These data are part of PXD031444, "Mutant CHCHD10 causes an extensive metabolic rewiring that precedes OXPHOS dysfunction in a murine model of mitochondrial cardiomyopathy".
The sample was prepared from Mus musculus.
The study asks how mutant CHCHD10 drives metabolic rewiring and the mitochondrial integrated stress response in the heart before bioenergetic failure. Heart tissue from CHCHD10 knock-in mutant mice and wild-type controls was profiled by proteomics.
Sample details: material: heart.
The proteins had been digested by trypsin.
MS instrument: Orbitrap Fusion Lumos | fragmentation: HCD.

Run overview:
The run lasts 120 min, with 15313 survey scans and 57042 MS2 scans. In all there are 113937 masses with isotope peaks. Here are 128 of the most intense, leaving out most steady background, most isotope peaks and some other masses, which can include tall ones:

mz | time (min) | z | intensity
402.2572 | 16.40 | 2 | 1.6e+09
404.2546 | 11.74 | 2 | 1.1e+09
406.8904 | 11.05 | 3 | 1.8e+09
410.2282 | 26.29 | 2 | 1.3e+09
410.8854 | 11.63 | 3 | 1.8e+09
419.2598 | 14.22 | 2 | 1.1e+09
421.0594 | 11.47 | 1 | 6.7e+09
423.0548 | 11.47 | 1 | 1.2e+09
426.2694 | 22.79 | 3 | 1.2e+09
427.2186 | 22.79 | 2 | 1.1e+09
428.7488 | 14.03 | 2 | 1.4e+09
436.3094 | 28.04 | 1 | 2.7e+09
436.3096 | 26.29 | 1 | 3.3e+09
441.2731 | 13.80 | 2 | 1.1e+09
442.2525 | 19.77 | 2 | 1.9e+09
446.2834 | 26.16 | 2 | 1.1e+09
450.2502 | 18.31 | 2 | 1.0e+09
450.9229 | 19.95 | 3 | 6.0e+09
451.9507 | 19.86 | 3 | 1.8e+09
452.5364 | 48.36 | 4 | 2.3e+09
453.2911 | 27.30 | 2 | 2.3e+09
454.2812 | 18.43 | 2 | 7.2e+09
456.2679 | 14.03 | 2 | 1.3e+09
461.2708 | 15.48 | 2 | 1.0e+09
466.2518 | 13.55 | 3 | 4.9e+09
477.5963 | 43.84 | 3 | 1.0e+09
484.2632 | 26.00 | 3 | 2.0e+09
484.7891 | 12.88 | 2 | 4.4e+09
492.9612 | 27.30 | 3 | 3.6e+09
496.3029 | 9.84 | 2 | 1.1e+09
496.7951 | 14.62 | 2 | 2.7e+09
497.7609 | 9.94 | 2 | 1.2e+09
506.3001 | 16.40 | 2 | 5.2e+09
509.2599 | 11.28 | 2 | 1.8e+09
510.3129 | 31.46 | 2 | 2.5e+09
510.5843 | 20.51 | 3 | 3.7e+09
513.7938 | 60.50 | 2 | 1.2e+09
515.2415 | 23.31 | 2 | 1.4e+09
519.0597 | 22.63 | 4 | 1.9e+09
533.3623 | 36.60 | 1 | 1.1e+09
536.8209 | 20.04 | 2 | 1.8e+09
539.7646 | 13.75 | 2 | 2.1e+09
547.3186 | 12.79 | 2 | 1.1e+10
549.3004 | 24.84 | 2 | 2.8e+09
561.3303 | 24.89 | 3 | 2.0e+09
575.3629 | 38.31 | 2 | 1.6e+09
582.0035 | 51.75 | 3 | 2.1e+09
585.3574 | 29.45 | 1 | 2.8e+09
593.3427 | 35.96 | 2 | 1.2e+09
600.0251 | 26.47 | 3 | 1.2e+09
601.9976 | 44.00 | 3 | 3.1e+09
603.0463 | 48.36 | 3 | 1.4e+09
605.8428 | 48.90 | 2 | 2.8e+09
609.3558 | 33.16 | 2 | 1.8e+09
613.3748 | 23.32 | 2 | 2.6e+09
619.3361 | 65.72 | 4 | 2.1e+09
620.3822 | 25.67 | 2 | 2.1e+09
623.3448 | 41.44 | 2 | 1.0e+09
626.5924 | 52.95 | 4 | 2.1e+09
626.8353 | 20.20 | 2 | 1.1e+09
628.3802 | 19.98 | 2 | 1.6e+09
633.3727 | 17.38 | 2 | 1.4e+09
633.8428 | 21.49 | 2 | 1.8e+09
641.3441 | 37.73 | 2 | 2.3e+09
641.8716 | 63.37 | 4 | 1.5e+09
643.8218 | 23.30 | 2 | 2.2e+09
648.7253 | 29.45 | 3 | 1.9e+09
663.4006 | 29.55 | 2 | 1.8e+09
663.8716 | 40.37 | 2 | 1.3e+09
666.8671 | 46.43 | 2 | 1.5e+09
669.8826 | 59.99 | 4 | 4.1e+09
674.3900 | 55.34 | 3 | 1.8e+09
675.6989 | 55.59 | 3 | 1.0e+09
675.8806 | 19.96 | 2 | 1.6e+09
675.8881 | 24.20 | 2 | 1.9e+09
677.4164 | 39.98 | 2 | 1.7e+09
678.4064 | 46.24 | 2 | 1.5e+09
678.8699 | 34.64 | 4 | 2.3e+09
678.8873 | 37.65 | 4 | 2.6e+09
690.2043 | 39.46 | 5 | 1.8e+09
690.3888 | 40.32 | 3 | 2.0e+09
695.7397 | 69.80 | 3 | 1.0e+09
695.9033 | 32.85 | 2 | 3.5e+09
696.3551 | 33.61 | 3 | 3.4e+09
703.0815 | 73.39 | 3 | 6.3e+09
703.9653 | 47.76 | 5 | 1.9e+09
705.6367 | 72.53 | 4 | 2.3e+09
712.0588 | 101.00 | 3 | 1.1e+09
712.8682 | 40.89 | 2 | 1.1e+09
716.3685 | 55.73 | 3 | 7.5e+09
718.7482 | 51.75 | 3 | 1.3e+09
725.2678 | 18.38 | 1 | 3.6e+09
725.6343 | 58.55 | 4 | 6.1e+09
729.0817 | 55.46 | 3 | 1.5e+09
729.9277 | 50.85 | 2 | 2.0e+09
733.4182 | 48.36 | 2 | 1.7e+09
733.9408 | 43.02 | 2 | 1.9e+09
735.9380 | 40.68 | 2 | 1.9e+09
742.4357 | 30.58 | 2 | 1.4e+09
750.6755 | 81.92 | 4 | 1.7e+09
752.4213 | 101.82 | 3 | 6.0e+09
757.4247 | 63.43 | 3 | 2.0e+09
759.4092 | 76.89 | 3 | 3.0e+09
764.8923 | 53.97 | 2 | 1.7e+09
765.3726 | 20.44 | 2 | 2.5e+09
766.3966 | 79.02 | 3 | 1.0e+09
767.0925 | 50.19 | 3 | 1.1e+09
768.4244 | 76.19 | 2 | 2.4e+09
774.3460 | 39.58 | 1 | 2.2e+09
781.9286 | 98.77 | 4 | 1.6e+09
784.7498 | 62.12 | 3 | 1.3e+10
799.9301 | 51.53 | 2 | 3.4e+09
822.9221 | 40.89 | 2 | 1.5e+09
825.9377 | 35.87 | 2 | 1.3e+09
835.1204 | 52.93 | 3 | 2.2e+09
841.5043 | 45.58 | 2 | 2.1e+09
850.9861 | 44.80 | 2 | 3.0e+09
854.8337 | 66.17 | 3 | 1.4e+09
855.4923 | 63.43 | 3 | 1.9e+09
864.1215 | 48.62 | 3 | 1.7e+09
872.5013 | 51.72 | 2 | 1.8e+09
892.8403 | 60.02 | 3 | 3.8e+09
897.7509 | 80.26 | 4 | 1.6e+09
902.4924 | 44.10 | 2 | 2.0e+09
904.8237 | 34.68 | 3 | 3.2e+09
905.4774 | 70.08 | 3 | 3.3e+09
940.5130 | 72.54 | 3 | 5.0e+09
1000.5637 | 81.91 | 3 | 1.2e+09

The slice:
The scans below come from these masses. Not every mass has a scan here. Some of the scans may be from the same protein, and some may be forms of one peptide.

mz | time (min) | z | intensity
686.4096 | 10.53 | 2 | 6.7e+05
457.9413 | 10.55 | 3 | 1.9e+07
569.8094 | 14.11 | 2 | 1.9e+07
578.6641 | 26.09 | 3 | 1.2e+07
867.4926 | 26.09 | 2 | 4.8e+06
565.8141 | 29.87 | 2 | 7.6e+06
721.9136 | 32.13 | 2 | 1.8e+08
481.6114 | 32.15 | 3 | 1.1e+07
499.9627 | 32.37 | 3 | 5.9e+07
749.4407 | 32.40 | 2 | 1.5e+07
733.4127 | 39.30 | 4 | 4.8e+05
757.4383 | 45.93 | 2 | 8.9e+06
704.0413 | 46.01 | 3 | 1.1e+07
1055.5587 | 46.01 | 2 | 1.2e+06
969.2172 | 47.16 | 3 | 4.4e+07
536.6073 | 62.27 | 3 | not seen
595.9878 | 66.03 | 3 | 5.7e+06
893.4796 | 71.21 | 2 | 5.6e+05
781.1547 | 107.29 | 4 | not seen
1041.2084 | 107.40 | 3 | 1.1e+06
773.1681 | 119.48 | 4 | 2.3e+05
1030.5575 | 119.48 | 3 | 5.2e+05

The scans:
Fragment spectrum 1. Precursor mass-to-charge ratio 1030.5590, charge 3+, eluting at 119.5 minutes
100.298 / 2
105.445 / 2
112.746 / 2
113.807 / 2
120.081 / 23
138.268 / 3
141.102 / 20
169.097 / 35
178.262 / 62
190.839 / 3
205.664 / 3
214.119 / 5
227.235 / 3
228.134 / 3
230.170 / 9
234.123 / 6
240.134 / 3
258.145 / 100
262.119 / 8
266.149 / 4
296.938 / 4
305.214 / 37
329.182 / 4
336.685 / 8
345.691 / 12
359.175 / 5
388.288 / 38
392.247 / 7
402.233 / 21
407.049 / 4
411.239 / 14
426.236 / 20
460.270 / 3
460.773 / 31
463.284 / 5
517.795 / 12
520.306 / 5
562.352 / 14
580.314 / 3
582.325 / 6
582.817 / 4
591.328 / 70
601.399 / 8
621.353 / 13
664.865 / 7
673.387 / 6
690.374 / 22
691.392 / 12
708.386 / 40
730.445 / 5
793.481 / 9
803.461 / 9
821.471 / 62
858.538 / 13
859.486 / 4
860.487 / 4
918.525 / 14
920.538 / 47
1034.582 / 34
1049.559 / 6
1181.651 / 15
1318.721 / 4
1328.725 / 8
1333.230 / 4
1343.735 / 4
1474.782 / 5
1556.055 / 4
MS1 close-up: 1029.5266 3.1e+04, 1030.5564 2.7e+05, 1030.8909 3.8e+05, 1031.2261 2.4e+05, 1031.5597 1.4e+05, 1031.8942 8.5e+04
What each peak is: 120.081 (Imm-F) | 141.102 (int. PA-CO) | 169.097 (int. PA) | 214.119 (int. VN) | 228.134 (int. NL) | 234.123 (int. NF-CO) | 240.134 (y3-H2O) | 258.145 (y3) | 262.119 (int. NF) | 266.149 (int. PAP) | 305.214 (intact tag) | 329.182 (y4) | 359.175 (int. LMN) | 392.247 (b1) | 426.236 (y5) | 463.284 (b2) | 520.306 (b3) | 562.352 (int. EK[+304.2071]) | 601.399 (int. K[+304.2071]PA) | 621.353 (b4) | 673.387 (int. EEK[+304.2071]-H2O) | 690.374 (b5-H2O) | 691.392 (int. EEK[+304.2071]) | 708.386 (b5) | 730.445 (int. EK[+304.2071]PA) | 803.461 (b6-H2O) | 821.471 (b6) | 858.538 (y6) | 920.538 (b7) | 1034.582 (b8) | 1181.651 (b9) | 1328.725 (b10) | 1474.782 (y11)
Assignment: [+304.2071]-SAGTSLVNFFSSLMNLEEK[+304.2071]PAPAA (99%)
Protein: Apolipoprotein A-II (Apoa2, P09813)

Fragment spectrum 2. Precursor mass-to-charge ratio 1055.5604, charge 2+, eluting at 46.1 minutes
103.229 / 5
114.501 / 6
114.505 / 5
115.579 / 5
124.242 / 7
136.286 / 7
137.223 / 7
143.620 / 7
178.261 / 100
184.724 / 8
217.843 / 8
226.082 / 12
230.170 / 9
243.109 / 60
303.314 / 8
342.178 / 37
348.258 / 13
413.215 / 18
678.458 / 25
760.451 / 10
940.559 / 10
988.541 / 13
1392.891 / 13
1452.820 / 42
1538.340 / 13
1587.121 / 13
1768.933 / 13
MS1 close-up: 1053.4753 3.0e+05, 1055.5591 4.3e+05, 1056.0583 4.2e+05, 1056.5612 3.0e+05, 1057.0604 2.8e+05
What each peak is: 226.082 (b2-NH3) | 243.109 (b2) | 342.178 (b3) | 413.215 (b4) | 678.458 (y3) | 940.559 (y5) | 1452.820 (y10) | 1768.933 (y13)
Assignment: NQVAMNPTNTVFDAK[+304.2071]R (90%)
Protein: Heat shock cognate 71 kDa protein (Hspa8, P63017)

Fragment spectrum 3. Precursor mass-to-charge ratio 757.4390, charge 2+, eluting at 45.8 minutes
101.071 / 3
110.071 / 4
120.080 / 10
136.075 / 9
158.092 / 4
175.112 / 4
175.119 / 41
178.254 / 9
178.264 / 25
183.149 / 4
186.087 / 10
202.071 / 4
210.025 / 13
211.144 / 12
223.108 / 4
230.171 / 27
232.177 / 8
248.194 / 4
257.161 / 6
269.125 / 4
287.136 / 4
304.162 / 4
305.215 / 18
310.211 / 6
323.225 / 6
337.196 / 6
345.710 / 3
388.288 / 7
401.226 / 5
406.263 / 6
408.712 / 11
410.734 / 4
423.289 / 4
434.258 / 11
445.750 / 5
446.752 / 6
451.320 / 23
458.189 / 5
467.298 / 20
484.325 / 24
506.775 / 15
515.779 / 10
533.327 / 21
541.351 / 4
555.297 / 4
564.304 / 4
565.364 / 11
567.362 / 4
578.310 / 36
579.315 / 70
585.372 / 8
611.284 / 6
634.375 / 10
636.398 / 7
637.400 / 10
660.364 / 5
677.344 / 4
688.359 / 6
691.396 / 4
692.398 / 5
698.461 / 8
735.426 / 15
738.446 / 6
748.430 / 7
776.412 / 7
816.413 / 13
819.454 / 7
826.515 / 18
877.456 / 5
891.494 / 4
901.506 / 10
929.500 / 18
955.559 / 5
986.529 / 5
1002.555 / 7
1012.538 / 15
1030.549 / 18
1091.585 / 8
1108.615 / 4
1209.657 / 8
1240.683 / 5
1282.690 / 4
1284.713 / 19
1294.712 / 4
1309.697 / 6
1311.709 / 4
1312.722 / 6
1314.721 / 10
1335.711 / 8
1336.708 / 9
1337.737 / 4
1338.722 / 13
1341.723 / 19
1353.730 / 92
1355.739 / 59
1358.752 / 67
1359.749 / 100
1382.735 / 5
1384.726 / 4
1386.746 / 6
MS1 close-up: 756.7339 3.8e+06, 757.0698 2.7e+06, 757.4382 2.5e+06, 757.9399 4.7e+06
What each peak is: 101.071 (Imm-Q) | 110.071 (Imm-H) | 158.092 (y1-NH3) | 175.119 (y1) | 257.161 (y2-NH3) | 305.215 (intact tag) | 310.211 (int. PLV) | 406.263 (b1) | 467.298 (y4-NH3) | 484.325 (y4) | 506.775 (b6-H2O++) | 515.779 (b6++) | 555.297 (b7-H2O++) | 564.304 (b7++) | 567.362 (y5-H2O) | 585.372 (y5) | 660.364 (a3) | 688.359 (b3) | 698.461 (y6) | 748.430 (parent-H2O++) | 816.413 (b4) | 826.515 (y7) | 901.506 (a5) | 929.500 (b5) | 955.559 (y8) | 1002.555 (a6) | 1012.538 (b6-H2O) | 1030.549 (b6) | 1091.585 (y9-NH3) | 1108.615 (y9) | 1240.683 (b8)
Assignment: [+304.2071]-TH[+15.9949]EQLTPLVR (90%)
Protein: Apolipoprotein A-II (Apoa2, P09813)

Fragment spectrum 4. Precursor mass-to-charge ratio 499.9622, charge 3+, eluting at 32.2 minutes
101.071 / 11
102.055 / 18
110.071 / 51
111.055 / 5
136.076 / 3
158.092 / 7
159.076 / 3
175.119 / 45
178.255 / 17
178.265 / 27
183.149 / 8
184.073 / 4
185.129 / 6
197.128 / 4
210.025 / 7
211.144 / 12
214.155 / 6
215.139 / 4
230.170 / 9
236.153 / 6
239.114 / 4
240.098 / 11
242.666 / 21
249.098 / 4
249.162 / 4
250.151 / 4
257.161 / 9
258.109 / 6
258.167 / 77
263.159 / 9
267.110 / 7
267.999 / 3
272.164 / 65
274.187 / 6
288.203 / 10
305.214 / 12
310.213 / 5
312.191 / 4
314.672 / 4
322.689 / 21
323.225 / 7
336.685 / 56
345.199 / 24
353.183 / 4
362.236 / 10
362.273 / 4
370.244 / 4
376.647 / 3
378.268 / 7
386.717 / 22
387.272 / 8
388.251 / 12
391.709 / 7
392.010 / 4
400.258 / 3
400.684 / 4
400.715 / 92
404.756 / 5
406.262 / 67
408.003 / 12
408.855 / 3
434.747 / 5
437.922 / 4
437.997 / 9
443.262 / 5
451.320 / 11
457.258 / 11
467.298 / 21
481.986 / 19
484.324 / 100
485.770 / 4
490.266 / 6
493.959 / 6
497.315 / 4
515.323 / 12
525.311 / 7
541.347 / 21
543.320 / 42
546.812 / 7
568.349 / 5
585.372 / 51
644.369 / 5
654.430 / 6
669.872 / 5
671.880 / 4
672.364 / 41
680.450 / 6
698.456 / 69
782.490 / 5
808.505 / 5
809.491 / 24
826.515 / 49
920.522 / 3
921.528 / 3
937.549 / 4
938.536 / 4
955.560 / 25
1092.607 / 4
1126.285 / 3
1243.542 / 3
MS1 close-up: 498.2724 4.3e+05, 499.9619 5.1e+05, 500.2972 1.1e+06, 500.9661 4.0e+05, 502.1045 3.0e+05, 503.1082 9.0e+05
Against scan 3, the neutral mass is about 16.00 Da lighter. Recurring here: scan 3's b1, y1, y4, y5, y6, y7 and y8. Shifted by that mass: scan 3's b3 to 672.364, y9 to 1092.607.
What each peak is: 101.071 (Imm-Q) | 102.055 (Imm-E) | 110.071 (Imm-H) | 158.092 (y1-NH3) | 175.119 (y1) | 183.149 (int. PL-CO) | 197.128 (int. LT-H2O) | 211.144 (int. PL) | 215.139 (int. LT) | 239.114 (int. HE-CO) | 240.098 (int. EQ-H2O) | 242.666 (y4++) | 249.098 (int. HE-H2O) | 257.161 (y2-NH3) | 258.109 (int. EQ) | 263.159 (b2-H2O++) | 267.110 (int. HE) | 272.164 (b2++) | 274.187 (y2) | 305.214 (intact tag) | 310.213 (int. PLV) | 312.191 (int. LTP) | 336.685 (b3++) | 370.244 (y3-NH3) | 378.268 (a1) | 387.272 (y3) | 391.709 (b4-H2O++) | 400.715 (b4++) | 404.756 (y7-H2O++) | 406.262 (b1) | 457.258 (b5++) | 467.298 (y4-NH3) | 484.324 (y4) | 493.959 (parent-H2O+++) | 515.323 (a2) | 525.311 (b2-H2O) | 543.320 (b2) | 546.812 (y9++) | 568.349 (y5-NH3) | 585.372 (y5) | 644.369 (a3) | 672.364 (b3) | 680.450 (y6-H2O) | 698.456 (y6) | 808.505 (y7-H2O) | 809.491 (y7-NH3) | 826.515 (y7) | 937.549 (y8-H2O) | 938.536 (y8-NH3) | 955.560 (y8) | 1092.607 (y9)
Assignment: [+304.2071]-THEQLTPLVR (99%)
Protein: Apolipoprotein A-II (Apoa2, P09813)

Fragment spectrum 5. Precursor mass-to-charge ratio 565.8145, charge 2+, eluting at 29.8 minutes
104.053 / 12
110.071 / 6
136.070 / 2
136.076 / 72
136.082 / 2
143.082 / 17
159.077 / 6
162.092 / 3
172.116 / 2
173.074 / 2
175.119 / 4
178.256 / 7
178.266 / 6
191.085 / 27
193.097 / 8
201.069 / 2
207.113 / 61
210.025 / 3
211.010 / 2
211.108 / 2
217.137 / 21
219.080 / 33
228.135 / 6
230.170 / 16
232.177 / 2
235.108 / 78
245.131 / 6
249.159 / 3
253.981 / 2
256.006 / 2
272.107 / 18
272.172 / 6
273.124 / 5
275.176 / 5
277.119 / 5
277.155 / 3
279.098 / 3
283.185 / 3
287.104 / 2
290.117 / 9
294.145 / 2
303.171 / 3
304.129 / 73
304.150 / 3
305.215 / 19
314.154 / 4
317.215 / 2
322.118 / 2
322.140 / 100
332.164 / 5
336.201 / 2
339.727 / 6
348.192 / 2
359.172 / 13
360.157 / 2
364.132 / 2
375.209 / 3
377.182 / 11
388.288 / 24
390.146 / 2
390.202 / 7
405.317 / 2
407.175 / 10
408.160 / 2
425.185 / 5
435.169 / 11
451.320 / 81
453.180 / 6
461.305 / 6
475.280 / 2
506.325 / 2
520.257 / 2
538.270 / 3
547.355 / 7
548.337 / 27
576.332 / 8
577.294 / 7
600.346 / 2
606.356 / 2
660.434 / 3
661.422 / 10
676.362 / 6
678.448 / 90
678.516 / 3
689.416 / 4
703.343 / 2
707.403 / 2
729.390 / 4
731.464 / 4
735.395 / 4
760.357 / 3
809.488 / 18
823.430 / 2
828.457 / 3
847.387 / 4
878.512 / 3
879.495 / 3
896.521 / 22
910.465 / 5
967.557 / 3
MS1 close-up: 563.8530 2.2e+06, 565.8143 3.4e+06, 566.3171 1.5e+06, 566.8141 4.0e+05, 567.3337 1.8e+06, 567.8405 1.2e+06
What each peak is: 104.053 (Imm-M) | 136.076 (Imm-Y) | 159.077 (int. AS) | 191.085 (int. SM-CO) | 201.069 (int. SM-H2O) | 207.113 (a2) | 217.137 (int. MI-CO) | 219.080 (int. SM) | 228.135 (int. IN) | 235.108 (b2) | 245.131 (int. MI) | 272.107 (int. ASM-H2O) | 290.117 (int. ASM) | 294.145 (a3) | 304.129 (b3-H2O) | 305.215 (intact tag) | 314.154 (int. SMI-H2O) | 322.140 (b3) | 332.164 (int. SMI) | 425.185 (a4) | 435.169 (b4-H2O) | 451.320 (y1) | 453.180 (b4) | 475.280 (y6-H2O++) | 547.355 (y2-H2O) | 548.337 (y2-NH3) | 660.434 (y3-H2O) | 661.422 (y3-NH3) | 678.448 (y3) | 809.488 (y4) | 878.512 (y5-H2O) | 879.495 (y5-NH3) | 896.521 (y5) | 967.557 (y6)
Assignment: YASMINK[+304.2071] (95%)
Protein: NADH dehydrogenase [ubiquinone] 1 alpha subcomplex subunit 3 (Ndufa3, Q9CQ91)

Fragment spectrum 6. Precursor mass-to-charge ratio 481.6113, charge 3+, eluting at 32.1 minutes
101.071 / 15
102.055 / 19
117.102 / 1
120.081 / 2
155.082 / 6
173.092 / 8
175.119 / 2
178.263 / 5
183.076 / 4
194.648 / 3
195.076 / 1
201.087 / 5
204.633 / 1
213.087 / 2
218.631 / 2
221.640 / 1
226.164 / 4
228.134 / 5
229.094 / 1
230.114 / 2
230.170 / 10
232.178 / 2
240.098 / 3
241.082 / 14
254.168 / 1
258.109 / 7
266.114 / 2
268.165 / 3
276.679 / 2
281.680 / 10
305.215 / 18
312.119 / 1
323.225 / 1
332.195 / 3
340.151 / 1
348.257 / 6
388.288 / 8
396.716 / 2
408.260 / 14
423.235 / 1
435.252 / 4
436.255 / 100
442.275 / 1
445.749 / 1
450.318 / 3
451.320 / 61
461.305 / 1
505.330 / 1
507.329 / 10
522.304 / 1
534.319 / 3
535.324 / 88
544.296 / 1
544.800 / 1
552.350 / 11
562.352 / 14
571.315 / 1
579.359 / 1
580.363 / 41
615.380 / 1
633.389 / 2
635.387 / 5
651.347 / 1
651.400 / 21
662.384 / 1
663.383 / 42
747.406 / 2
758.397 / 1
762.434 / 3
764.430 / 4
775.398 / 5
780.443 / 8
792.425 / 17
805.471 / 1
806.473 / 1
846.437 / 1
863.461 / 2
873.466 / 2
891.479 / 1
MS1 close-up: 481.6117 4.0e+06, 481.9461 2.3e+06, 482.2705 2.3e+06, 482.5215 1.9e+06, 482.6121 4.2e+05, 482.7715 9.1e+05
What each peak is: 101.071 (Imm-Q) | 102.055 (Imm-E) | 173.092 (int. EA-CO) | 183.076 (int. EA-H2O) | 201.087 (int. EA) | 226.164 (y1++) | 228.134 (int. VQ) | 230.114 (int. QE-CO) | 240.098 (int. QE-H2O) | 258.109 (int. QE) | 281.680 (y2-H2O++) | 305.215 (intact tag) | 408.260 (a1) | 436.255 (b1) | 445.749 (y5-H2O++) | 451.320 (y1) | 507.329 (a2) | 535.324 (b2) | 562.352 (y2-H2O) | 580.363 (y2) | 633.389 (y3-H2O) | 635.387 (a3) | 651.400 (y3) | 663.383 (b3) | 762.434 (y4-H2O) | 764.430 (a4) | 775.398 (b4-NH3) | 780.443 (y4) | 792.425 (b4) | 846.437 (b5-NH3) | 863.461 (b5) | 891.479 (y5-NH3)
Assignment: [+304.2071]-MVQEAEK[+304.2071] (99%)
Protein: Heat shock cognate 71 kDa protein (Hspa8, P63017)

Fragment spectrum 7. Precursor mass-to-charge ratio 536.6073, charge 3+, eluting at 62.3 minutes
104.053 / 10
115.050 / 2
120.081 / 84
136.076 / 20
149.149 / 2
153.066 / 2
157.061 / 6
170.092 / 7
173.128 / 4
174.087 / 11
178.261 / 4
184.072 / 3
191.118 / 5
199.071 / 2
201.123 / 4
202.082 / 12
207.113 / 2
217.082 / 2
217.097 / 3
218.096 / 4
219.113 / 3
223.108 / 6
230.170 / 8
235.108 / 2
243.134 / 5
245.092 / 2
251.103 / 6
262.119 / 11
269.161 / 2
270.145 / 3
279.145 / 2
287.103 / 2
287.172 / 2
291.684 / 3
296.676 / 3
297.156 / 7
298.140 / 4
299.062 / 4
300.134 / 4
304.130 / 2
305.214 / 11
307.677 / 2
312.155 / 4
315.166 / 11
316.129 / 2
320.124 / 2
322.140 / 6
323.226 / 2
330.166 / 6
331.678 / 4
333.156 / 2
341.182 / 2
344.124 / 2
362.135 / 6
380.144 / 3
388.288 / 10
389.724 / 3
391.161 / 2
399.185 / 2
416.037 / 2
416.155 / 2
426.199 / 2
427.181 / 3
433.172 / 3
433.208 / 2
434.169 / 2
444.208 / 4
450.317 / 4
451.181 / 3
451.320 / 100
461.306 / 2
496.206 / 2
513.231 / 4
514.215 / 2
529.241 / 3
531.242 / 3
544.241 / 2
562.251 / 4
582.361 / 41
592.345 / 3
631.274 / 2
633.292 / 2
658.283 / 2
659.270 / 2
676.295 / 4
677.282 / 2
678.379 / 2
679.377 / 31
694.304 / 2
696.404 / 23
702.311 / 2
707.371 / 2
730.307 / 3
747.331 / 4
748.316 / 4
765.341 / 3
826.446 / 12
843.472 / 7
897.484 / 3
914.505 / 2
What each peak is: 104.053 (Imm-M) | 120.081 (Imm-F) | 136.076 (Imm-Y) | 173.128 (int. SL-CO) | 174.087 (a2) | 184.072 (b2-H2O) | 191.118 (int. AF-CO) | 199.071 (int. ES-H2O) | 201.123 (int. SL) | 202.082 (b2) | 207.113 (int. YA-CO) | 217.082 (int. ES) | 219.113 (int. AF) | 223.108 (int. SY-CO) | 235.108 (int. YA) | 243.134 (int. LE) | 251.103 (int. SY) | 262.119 (int. FN) | 287.172 (a3) | 291.684 (y2++) | 297.156 (b3-H2O) | 298.140 (b3-NH3) | 304.130 (int. SYA-H2O) | 305.214 (intact tag) | 312.155 (int. SLE-H2O) | 315.166 (b3) | 322.140 (int. SYA) | 330.166 (int. SLE) | 333.156 (int. AFN) | 362.135 (int. ESY-H2O) | 380.144 (int. ESY) | 426.199 (b4-H2O) | 427.181 (b4-NH3) | 444.208 (b4) | 451.181 (int. ESYA) | 451.320 (y1) | 513.231 (b5-H2O) | 514.215 (b5-NH3) | 531.242 (b5) | 582.361 (y2) | 676.295 (b6-H2O) | 677.282 (b6-NH3) | 679.377 (y3-NH3) | 694.304 (b6) | 696.404 (y3) | 747.331 (b7-H2O) | 748.316 (b7-NH3) | 765.341 (b7) | 826.446 (y4-NH3) | 843.472 (y4) | 897.484 (y5-NH3) | 914.505 (y5)
Assignment: NSLESYAFNMK[+304.2071] (99%)
Protein: Heat shock cognate 71 kDa protein (Hspa8, P63017)

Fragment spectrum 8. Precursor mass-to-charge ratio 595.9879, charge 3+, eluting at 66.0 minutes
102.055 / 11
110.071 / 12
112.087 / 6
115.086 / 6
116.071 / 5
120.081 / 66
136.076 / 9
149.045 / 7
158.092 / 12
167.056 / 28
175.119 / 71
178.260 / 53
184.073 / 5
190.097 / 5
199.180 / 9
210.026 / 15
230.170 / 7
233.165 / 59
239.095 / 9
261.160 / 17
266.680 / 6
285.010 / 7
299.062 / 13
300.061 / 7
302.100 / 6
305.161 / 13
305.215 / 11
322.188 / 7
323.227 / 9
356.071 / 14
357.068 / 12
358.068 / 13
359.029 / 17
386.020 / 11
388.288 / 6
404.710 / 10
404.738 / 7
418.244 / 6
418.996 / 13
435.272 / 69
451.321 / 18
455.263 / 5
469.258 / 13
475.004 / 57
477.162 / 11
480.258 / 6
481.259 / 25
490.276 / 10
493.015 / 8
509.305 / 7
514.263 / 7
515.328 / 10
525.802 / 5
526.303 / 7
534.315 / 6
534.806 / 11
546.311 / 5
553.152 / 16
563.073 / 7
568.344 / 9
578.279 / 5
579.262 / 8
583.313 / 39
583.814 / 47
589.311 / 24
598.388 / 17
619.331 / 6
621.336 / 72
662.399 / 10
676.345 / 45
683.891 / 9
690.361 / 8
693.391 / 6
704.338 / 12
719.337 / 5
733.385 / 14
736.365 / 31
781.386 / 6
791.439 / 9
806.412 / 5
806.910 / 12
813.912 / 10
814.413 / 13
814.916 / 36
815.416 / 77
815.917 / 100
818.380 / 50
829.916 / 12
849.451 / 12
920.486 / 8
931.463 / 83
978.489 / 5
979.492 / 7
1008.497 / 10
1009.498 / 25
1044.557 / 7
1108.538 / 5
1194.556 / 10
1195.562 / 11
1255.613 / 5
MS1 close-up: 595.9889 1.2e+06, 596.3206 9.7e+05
What each peak is: 102.055 (Imm-E) | 112.087 (Imm-R-NH3) | 120.081 (Imm-F) | 158.092 (y1-NH3) | 175.119 (y1) | 266.680 (b2++) | 302.100 (int. N[+0.9840]AD) | 305.161 (y2-NH3) | 305.215 (intact tag) | 322.188 (y2) | 404.738 (b4++) | 418.244 (y3-NH3) | 435.272 (y3) | 469.258 (b5++) | 515.328 (b2-NH3) | 525.802 (b6++) | 583.313 (b7++) | 583.814 (b7++ isotope) | 621.336 (y5) | 662.399 (b3-NH3) | 676.345 (b9++) | 719.337 (y6-NH3) | 736.365 (y6) | 791.439 (b4-NH3) | 849.451 (y7) | 920.486 (b5-NH3) | 978.489 (y8)
Assignment: [+304.2071]-ARFEELN[+0.9840]ADLFR (99%)
Protein: Heat shock cognate 71 kDa protein (Hspa8, P63017) (or a close relative)

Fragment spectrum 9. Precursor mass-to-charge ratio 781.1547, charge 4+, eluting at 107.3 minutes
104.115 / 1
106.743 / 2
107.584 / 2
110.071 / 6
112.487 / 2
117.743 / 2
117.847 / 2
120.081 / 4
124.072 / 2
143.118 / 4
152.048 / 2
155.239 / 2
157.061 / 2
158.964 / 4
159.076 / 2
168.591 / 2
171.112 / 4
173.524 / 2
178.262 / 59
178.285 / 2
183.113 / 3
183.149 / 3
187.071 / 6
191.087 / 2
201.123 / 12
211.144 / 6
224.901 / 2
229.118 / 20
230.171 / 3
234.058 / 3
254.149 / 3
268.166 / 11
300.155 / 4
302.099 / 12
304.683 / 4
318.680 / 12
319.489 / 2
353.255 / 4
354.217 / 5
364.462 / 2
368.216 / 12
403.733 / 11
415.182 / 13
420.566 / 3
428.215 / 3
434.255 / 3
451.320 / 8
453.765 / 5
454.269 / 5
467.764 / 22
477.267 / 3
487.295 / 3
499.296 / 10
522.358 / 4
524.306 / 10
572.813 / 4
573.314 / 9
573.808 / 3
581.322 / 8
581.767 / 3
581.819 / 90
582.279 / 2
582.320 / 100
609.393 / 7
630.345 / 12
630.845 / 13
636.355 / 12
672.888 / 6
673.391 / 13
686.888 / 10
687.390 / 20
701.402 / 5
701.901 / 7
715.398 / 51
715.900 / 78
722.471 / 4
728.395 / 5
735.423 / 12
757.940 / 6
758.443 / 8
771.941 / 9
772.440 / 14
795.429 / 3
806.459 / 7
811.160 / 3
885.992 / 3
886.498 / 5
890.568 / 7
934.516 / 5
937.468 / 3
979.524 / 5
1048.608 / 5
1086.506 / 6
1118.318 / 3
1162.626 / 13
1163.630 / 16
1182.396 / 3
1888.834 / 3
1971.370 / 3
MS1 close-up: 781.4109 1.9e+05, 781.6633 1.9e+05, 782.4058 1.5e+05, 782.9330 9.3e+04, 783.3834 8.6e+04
What each peak is: 120.081 (Imm-F) | 434.255 (b1) | 451.320 (y1) | 522.358 (y2) | 581.322 (b2) | 609.393 (y3) | 722.471 (y4) | 728.395 (b3) | 886.498 (y14-H2O++) | 890.568 (y6) | 1086.506 (b6)
Assignment: [+304.2071]-EFFQDDVFPDTAVTWEPALSAK[+304.2071] (90%)
Protein: Coronin-7 (Coro7, Q9D2V7)

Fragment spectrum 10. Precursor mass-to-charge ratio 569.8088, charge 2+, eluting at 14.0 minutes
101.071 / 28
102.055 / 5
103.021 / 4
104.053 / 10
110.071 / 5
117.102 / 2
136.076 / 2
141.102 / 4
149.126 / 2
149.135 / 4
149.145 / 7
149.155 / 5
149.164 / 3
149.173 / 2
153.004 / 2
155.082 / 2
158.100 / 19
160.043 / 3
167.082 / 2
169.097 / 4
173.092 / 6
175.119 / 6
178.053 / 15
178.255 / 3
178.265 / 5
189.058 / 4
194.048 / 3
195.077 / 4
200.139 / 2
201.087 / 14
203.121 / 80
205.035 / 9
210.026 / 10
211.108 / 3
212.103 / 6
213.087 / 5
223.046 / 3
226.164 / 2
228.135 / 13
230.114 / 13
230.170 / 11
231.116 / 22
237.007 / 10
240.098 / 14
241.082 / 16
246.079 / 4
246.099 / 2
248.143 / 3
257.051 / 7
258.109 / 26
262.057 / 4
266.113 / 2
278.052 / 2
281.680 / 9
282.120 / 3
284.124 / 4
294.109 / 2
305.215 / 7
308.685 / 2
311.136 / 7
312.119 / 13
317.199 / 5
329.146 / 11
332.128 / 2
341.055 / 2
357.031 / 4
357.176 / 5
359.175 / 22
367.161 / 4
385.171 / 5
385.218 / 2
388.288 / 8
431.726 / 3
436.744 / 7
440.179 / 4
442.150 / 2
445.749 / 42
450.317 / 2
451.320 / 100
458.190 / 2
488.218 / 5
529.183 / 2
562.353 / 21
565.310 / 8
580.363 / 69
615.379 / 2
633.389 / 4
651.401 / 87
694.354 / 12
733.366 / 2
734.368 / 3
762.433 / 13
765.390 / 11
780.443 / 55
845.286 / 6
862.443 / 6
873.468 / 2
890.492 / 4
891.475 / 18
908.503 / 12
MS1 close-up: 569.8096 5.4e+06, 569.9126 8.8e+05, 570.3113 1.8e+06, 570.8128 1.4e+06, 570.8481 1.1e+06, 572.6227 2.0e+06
Compared with scan 6, the neutral mass is about 304.21 Da lighter. Recurring here: that scan's y1, y2, y3 and y4. Shifted by that mass: that scan's b2 to 231.116, b3 to 359.175, b4 to 488.218.
What each peak is: 101.071 (Imm-Q) | 102.055 (Imm-E) | 104.053 (Imm-M) | 173.092 (int. EA-CO) | 200.139 (int. VQ-CO) | 201.087 (int. EA) | 203.121 (a2) | 228.135 (int. VQ) | 230.114 (int. QE-CO) | 231.116 (b2) | 240.098 (int. QE-H2O) | 258.109 (int. QE) | 305.215 (intact tag) | 311.136 (int. QEA-H2O) | 329.146 (int. QEA) | 357.176 (int. VQE) | 359.175 (b3) | 445.749 (y5-H2O++) | 451.320 (y1) | 458.190 (int. QEAE) | 488.218 (b4) | 562.353 (y2-H2O) | 580.363 (y2) | 633.389 (y3-H2O) | 651.401 (y3) | 762.433 (y4-H2O) | 780.443 (y4) | 890.492 (y5-H2O) | 891.475 (y5-NH3) | 908.503 (y5)
Assignment: MVQEAEK[+304.2071] (98%)
Protein: Heat shock cognate 71 kDa protein (Hspa8, P63017)

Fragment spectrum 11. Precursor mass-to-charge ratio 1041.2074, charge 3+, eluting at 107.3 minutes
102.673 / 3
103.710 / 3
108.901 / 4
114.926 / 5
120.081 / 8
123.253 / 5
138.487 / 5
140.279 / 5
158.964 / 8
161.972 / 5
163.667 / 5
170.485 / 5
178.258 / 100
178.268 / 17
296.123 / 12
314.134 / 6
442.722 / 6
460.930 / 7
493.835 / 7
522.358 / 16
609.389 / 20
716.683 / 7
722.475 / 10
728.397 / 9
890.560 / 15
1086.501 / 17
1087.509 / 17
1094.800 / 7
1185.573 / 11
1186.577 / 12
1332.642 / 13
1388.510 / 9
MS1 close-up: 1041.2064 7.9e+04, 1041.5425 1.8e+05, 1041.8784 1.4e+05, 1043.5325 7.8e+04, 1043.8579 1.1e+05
The same neutral mass as scan 9, in a different charge state and at about the same time. Recurring here: scan 9's b3, b6, y2, y3, y4 and y6.
What each peak is: 120.081 (Imm-F) | 296.123 (int. PDT-H2O) | 314.134 (int. PDT) | 522.358 (y2) | 609.389 (y3) | 722.475 (y4) | 728.397 (b3) | 890.560 (y6) | 1086.501 (b6) | 1087.509 (b6 isotope) | 1185.573 (b7) | 1186.577 (b7 isotope) | 1332.642 (b8)
Assignment: [+304.2071]-EFFQDDVFPDTAVTWEPALSAK[+304.2071] (90%)
Protein: Coronin-7 (Coro7, Q9D2V7)

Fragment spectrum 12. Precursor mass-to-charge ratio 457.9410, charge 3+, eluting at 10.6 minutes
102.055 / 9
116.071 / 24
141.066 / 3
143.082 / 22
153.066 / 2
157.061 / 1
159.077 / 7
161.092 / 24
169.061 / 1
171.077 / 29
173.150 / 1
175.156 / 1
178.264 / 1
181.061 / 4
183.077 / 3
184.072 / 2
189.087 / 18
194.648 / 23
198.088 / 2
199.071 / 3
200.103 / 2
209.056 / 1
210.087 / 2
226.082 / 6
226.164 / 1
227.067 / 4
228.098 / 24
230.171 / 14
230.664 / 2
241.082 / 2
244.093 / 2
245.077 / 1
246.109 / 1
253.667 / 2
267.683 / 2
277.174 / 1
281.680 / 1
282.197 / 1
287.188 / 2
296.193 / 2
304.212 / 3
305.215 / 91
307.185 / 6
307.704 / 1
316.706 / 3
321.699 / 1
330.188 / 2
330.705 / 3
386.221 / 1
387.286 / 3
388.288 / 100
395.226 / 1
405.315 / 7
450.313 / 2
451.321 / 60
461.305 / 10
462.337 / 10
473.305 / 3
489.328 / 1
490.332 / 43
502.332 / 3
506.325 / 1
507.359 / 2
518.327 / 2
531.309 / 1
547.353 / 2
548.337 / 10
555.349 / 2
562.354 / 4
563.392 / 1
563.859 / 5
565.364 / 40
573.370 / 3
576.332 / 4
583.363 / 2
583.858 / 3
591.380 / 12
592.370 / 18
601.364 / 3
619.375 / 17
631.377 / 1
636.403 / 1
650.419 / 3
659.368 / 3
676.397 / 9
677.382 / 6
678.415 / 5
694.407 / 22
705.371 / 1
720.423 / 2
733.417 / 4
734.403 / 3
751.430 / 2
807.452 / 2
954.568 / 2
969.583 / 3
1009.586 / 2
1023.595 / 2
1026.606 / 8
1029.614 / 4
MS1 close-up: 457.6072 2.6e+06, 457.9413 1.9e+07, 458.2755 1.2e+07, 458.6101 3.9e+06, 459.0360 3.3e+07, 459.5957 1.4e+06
What each peak is: 102.055 (Imm-E) | 161.092 (a2) | 171.077 (b2-H2O) | 189.087 (b2) | 226.164 (y1++) | 228.098 (b3-H2O) | 246.109 (b3) | 305.215 (intact tag) | 330.705 (b4-H2O++) | 395.226 (b5-H2O++) | 451.321 (y1) | 547.353 (y2-H2O) | 548.337 (y2-NH3) | 555.349 (y4-NH3++) | 563.859 (y4++) | 565.364 (y2) | 573.370 (int. TGK[+304.2071]-H2O) | 583.363 (y5-H2O++) | 583.858 (y5-NH3++) | 591.380 (int. TGK[+304.2071]) | 592.370 (y5++) | 601.364 (int. GK[+304.2071]E-H2O) | 619.375 (int. GK[+304.2071]E) | 650.419 (a4) | 676.397 (y3-H2O) | 677.382 (y3-NH3) | 678.415 (b4) | 694.407 (y3) | 720.423 (int. TGK[+304.2071]E) | 733.417 (int. GK[+304.2071]EN) | 807.452 (b5)
Assignment: STGK[+304.2071]ENK[+304.2071] (98%)
Protein: Heat shock cognate 71 kDa protein (Hspa8, P63017) (or a close relative)

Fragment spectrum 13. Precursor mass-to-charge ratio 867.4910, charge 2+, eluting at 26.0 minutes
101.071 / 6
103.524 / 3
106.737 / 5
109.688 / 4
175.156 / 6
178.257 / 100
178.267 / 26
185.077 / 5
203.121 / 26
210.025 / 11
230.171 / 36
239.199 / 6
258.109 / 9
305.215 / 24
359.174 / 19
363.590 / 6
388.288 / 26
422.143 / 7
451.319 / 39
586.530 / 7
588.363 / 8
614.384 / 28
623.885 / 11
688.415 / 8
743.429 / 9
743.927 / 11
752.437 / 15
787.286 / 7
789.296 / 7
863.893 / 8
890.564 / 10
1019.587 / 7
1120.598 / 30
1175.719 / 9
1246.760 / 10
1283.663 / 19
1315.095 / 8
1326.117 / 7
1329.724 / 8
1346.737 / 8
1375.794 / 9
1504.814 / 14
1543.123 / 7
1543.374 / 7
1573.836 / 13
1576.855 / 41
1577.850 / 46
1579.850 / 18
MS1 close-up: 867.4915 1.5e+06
Relative to scan 10, this peptide measures about 595.36 Da heavier. The peaks in common include scan 10's b3 and y1. Moved by the same mass: that scan's y2 to 1175.719 (y4 here), y3 to 1246.760 (y5 here), y4 to 1375.794 (y6 here).
What each peak is: 101.071 (Imm-Q) | 203.121 (a2) | 305.215 (intact tag) | 359.174 (b3) | 451.319 (y1) | 588.363 (y4++) | 614.384 (y2) | 623.885 (y5++) | 743.429 (y7-H2O++) | 743.927 (y7-NH3++) | 752.437 (y7++) | 1120.598 (b7) | 1175.719 (y4) | 1246.760 (y5) | 1283.663 (b8) | 1375.794 (y6)
Assignment: MVQEAEK[+304.2071]YK[+304.2071] (99%)
Protein: Heat shock cognate 71 kDa protein (Hspa8, P63017)

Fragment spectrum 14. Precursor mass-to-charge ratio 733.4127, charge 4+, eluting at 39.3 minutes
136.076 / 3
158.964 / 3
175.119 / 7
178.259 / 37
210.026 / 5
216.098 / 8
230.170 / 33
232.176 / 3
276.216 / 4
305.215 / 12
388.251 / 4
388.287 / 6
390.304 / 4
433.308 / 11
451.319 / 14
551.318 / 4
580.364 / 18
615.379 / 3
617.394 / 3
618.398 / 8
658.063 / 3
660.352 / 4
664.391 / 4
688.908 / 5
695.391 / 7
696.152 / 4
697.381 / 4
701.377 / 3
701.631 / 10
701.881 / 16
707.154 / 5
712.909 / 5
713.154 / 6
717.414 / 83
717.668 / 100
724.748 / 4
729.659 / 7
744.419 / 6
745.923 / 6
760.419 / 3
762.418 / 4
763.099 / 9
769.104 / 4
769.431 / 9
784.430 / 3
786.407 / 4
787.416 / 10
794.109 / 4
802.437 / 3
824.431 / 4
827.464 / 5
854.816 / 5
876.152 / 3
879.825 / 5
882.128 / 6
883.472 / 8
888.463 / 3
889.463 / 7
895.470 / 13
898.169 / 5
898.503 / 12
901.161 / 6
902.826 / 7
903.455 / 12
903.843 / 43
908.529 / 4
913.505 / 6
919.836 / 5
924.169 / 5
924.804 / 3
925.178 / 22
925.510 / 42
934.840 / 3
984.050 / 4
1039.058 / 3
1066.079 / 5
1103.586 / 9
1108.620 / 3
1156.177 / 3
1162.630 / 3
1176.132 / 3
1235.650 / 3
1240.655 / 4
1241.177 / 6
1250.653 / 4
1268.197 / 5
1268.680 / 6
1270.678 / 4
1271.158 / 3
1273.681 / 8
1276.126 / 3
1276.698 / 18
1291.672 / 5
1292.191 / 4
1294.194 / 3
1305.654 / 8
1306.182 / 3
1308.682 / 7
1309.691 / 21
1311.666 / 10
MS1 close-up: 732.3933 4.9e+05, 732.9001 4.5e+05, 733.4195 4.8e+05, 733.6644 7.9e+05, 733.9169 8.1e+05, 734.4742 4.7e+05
What each peak is: 136.076 (Imm-Y) | 305.215 (intact tag) | 433.308 (y1-H2O) | 451.319 (y1) | 551.318 (b2) | 580.364 (y2) | 615.379 (b3-CH4SO) | 664.391 (y6++) | 695.391 (y3) | 717.414 (parent-CH4SO++++) | 717.668 (parent-CH4SO++++ isotope) | 744.419 (b4-CH4SO) | 745.923 (y7++) | 784.430 (b12+++) | 794.109 (y12+++) | 802.437 (b8++) | 824.431 (y4) | 895.470 (y5) | 1176.132 (b12++) | 1240.655 (b13++)
Assignment: [+304.2071]-M[+15.9949]VQEAEK[+304.2071]YK[+304.2071]AEDEK[+304.2071] (90%)
Protein: Heat shock cognate 71 kDa protein (Hspa8, P63017)

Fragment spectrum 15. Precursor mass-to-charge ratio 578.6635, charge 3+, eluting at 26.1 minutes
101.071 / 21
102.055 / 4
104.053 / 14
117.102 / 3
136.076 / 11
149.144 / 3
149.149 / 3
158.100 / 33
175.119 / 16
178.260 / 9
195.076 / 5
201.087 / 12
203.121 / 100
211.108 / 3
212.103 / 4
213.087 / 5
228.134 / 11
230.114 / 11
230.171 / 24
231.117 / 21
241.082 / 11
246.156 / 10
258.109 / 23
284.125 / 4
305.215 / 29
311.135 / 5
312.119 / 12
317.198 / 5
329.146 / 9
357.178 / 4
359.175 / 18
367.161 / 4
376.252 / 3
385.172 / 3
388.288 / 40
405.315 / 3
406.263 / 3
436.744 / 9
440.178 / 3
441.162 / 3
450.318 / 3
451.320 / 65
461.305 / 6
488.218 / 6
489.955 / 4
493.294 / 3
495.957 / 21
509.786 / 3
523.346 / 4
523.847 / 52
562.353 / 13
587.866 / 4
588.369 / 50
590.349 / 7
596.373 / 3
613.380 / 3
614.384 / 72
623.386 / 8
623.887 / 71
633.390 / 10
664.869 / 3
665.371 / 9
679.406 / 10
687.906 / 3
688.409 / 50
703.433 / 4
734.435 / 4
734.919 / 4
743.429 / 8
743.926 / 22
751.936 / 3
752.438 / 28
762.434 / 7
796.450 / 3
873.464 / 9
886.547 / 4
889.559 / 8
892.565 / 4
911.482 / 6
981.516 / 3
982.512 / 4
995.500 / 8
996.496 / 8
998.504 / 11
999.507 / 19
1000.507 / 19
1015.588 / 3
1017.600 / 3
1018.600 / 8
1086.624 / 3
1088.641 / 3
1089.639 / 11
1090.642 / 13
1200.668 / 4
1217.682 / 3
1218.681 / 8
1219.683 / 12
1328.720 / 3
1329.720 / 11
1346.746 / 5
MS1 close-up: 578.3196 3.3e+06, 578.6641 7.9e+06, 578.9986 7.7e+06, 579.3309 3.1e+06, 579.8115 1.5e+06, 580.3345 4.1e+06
Same neutral mass as scan 13, in a different charge state and at about the same time. Shared peaks include scan 13's b3, y1, y2, y4++, y5++ and y7++.
What each peak is: 101.071 (Imm-Q) | 102.055 (Imm-E) | 104.053 (Imm-M) | 136.076 (Imm-Y) | 201.087 (int. EA) | 203.121 (a2) | 228.134 (int. VQ) | 230.114 (int. QE-CO) | 231.117 (b2) | 258.109 (int. QE) | 305.215 (intact tag) | 311.135 (int. QEA-H2O) | 329.146 (int. QEA) | 357.178 (int. VQE) | 359.175 (b3) | 451.320 (y1) | 488.218 (b4) | 523.847 (y3++) | 562.353 (int. EK[+304.2071]) | 588.369 (y4++) | 596.373 (y2-H2O) | 614.384 (y2) | 623.887 (y5++) | 633.390 (int. AEK[+304.2071]) | 679.406 (y6-H2O++) | 688.409 (y6++) | 743.429 (y7-H2O++) | 743.926 (y7-NH3++) | 752.438 (y7++) | 762.434 (int. EAEK[+304.2071]) | 796.450 (int. AEK[+304.2071]Y)
Assignment: MVQEAEK[+304.2071]YK[+304.2071] (99%)
Protein: Heat shock cognate 71 kDa protein (Hspa8, P63017)

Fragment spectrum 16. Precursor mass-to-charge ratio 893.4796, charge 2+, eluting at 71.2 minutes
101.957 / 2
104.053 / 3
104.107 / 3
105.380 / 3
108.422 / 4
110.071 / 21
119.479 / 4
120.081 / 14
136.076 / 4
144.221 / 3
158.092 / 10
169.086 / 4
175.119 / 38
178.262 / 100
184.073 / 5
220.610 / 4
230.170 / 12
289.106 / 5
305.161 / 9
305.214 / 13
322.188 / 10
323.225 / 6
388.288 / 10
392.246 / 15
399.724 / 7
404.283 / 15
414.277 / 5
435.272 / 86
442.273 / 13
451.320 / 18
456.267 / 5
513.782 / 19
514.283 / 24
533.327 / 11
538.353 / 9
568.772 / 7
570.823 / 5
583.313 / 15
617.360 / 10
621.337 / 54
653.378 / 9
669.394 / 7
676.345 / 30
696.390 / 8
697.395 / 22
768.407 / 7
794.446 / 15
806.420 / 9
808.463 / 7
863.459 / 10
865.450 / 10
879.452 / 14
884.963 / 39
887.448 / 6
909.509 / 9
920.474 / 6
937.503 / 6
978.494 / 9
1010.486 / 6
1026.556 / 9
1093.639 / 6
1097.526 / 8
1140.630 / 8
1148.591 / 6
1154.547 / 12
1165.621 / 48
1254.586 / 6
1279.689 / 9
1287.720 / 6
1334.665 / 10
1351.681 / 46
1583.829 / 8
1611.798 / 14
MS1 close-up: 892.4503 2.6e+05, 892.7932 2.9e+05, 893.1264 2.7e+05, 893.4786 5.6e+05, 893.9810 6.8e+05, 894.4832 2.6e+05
The same neutral mass as scan 8, in a different charge state, but 5 min later. The peaks in common include that scan's b7++, b9++, y1, y2, y3, y5 and y8.
What each peak is: 120.081 (Imm-F) | 158.092 (y1-NH3) | 175.119 (y1) | 305.161 (y2-NH3) | 305.214 (intact tag) | 322.188 (y2) | 435.272 (y3) | 583.313 (b7++) | 621.337 (y5) | 676.345 (b9++) | 806.420 (b11++) | 808.463 (b4) | 884.963 (parent-NH3++) | 909.509 (a5) | 920.474 (b5-NH3) | 937.503 (b5) | 978.494 (y8) | 1148.591 (b7-NH3) | 1165.621 (b7) | 1334.665 (b9-NH3) | 1351.681 (b9)
Assignment: [+304.2071]-ARFEELN[+0.9840]ADLFR (99%)
Protein: Heat shock cognate 71 kDa protein (Hspa8, P63017) (or a close relative)

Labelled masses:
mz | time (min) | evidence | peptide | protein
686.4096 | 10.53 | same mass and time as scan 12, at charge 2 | STGK[+304.2071]ENK[+304.2071] | Hspa8 (or a close relative)
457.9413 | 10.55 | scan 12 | STGK[+304.2071]ENK[+304.2071] | Hspa8 (or a close relative)
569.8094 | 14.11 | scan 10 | MVQEAEK[+304.2071] | Hspa8
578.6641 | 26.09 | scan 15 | MVQEAEK[+304.2071]YK[+304.2071] | Hspa8
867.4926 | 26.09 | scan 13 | MVQEAEK[+304.2071]YK[+304.2071] | Hspa8
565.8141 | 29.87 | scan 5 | YASMINK[+304.2071] | Ndufa3
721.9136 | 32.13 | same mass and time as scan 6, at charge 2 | [+304.2071]-MVQEAEK[+304.2071] | Hspa8
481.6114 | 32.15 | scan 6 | [+304.2071]-MVQEAEK[+304.2071] | Hspa8
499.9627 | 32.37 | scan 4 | [+304.2071]-THEQLTPLVR | Apoa2
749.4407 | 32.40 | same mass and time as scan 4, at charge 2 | [+304.2071]-THEQLTPLVR | Apoa2
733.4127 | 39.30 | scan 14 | [+304.2071]-M[+15.9949]VQEAEK[+304.2071]YK[+304.2071]AEDEK[+304.2071] | Hspa8
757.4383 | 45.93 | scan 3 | [+304.2071]-TH[+15.9949]EQLTPLVR | Apoa2
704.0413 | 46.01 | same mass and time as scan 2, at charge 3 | NQVAMNPTNTVFDAK[+304.2071]R | Hspa8
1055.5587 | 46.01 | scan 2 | NQVAMNPTNTVFDAK[+304.2071]R | Hspa8
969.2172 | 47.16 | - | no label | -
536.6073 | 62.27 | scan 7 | NSLESYAFNMK[+304.2071] | Hspa8
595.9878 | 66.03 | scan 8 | [+304.2071]-ARFEELN[+0.9840]ADLFR | Hspa8 (or a close relative)
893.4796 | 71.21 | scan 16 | [+304.2071]-ARFEELN[+0.9840]ADLFR | Hspa8 (or a close relative)
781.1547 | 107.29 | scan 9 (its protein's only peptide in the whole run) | [+304.2071]-EFFQDDVFPDTAVTWEPALSAK[+304.2071] | Coro7 (rests on one peptide)
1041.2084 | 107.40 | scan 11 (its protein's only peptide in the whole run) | [+304.2071]-EFFQDDVFPDTAVTWEPALSAK[+304.2071] | Coro7 (rests on one peptide)
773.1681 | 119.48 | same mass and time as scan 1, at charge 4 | [+304.2071]-SAGTSLVNFFSSLMNLEEK[+304.2071]PAPAA | Apoa2
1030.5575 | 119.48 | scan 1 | [+304.2071]-SAGTSLVNFFSSLMNLEEK[+304.2071]PAPAA | Apoa2

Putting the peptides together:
- Scans 1, 3 and 4: 2 peptides of Apolipoprotein A-II (Apoa2, P09813). These scans cover residues 68-101 of its 102 residues.
- Scans 2, 6, 7, 8, 10, 12, 13, 14, 15 and 16: 7 peptides of Heat shock cognate 71 kDa protein (Hspa8, P63017). These scans cover residues 57-72, 300-311, 494-500, 518-531 and 540-550 of its 646 residues. 2 of the peptides could also come from a close relative.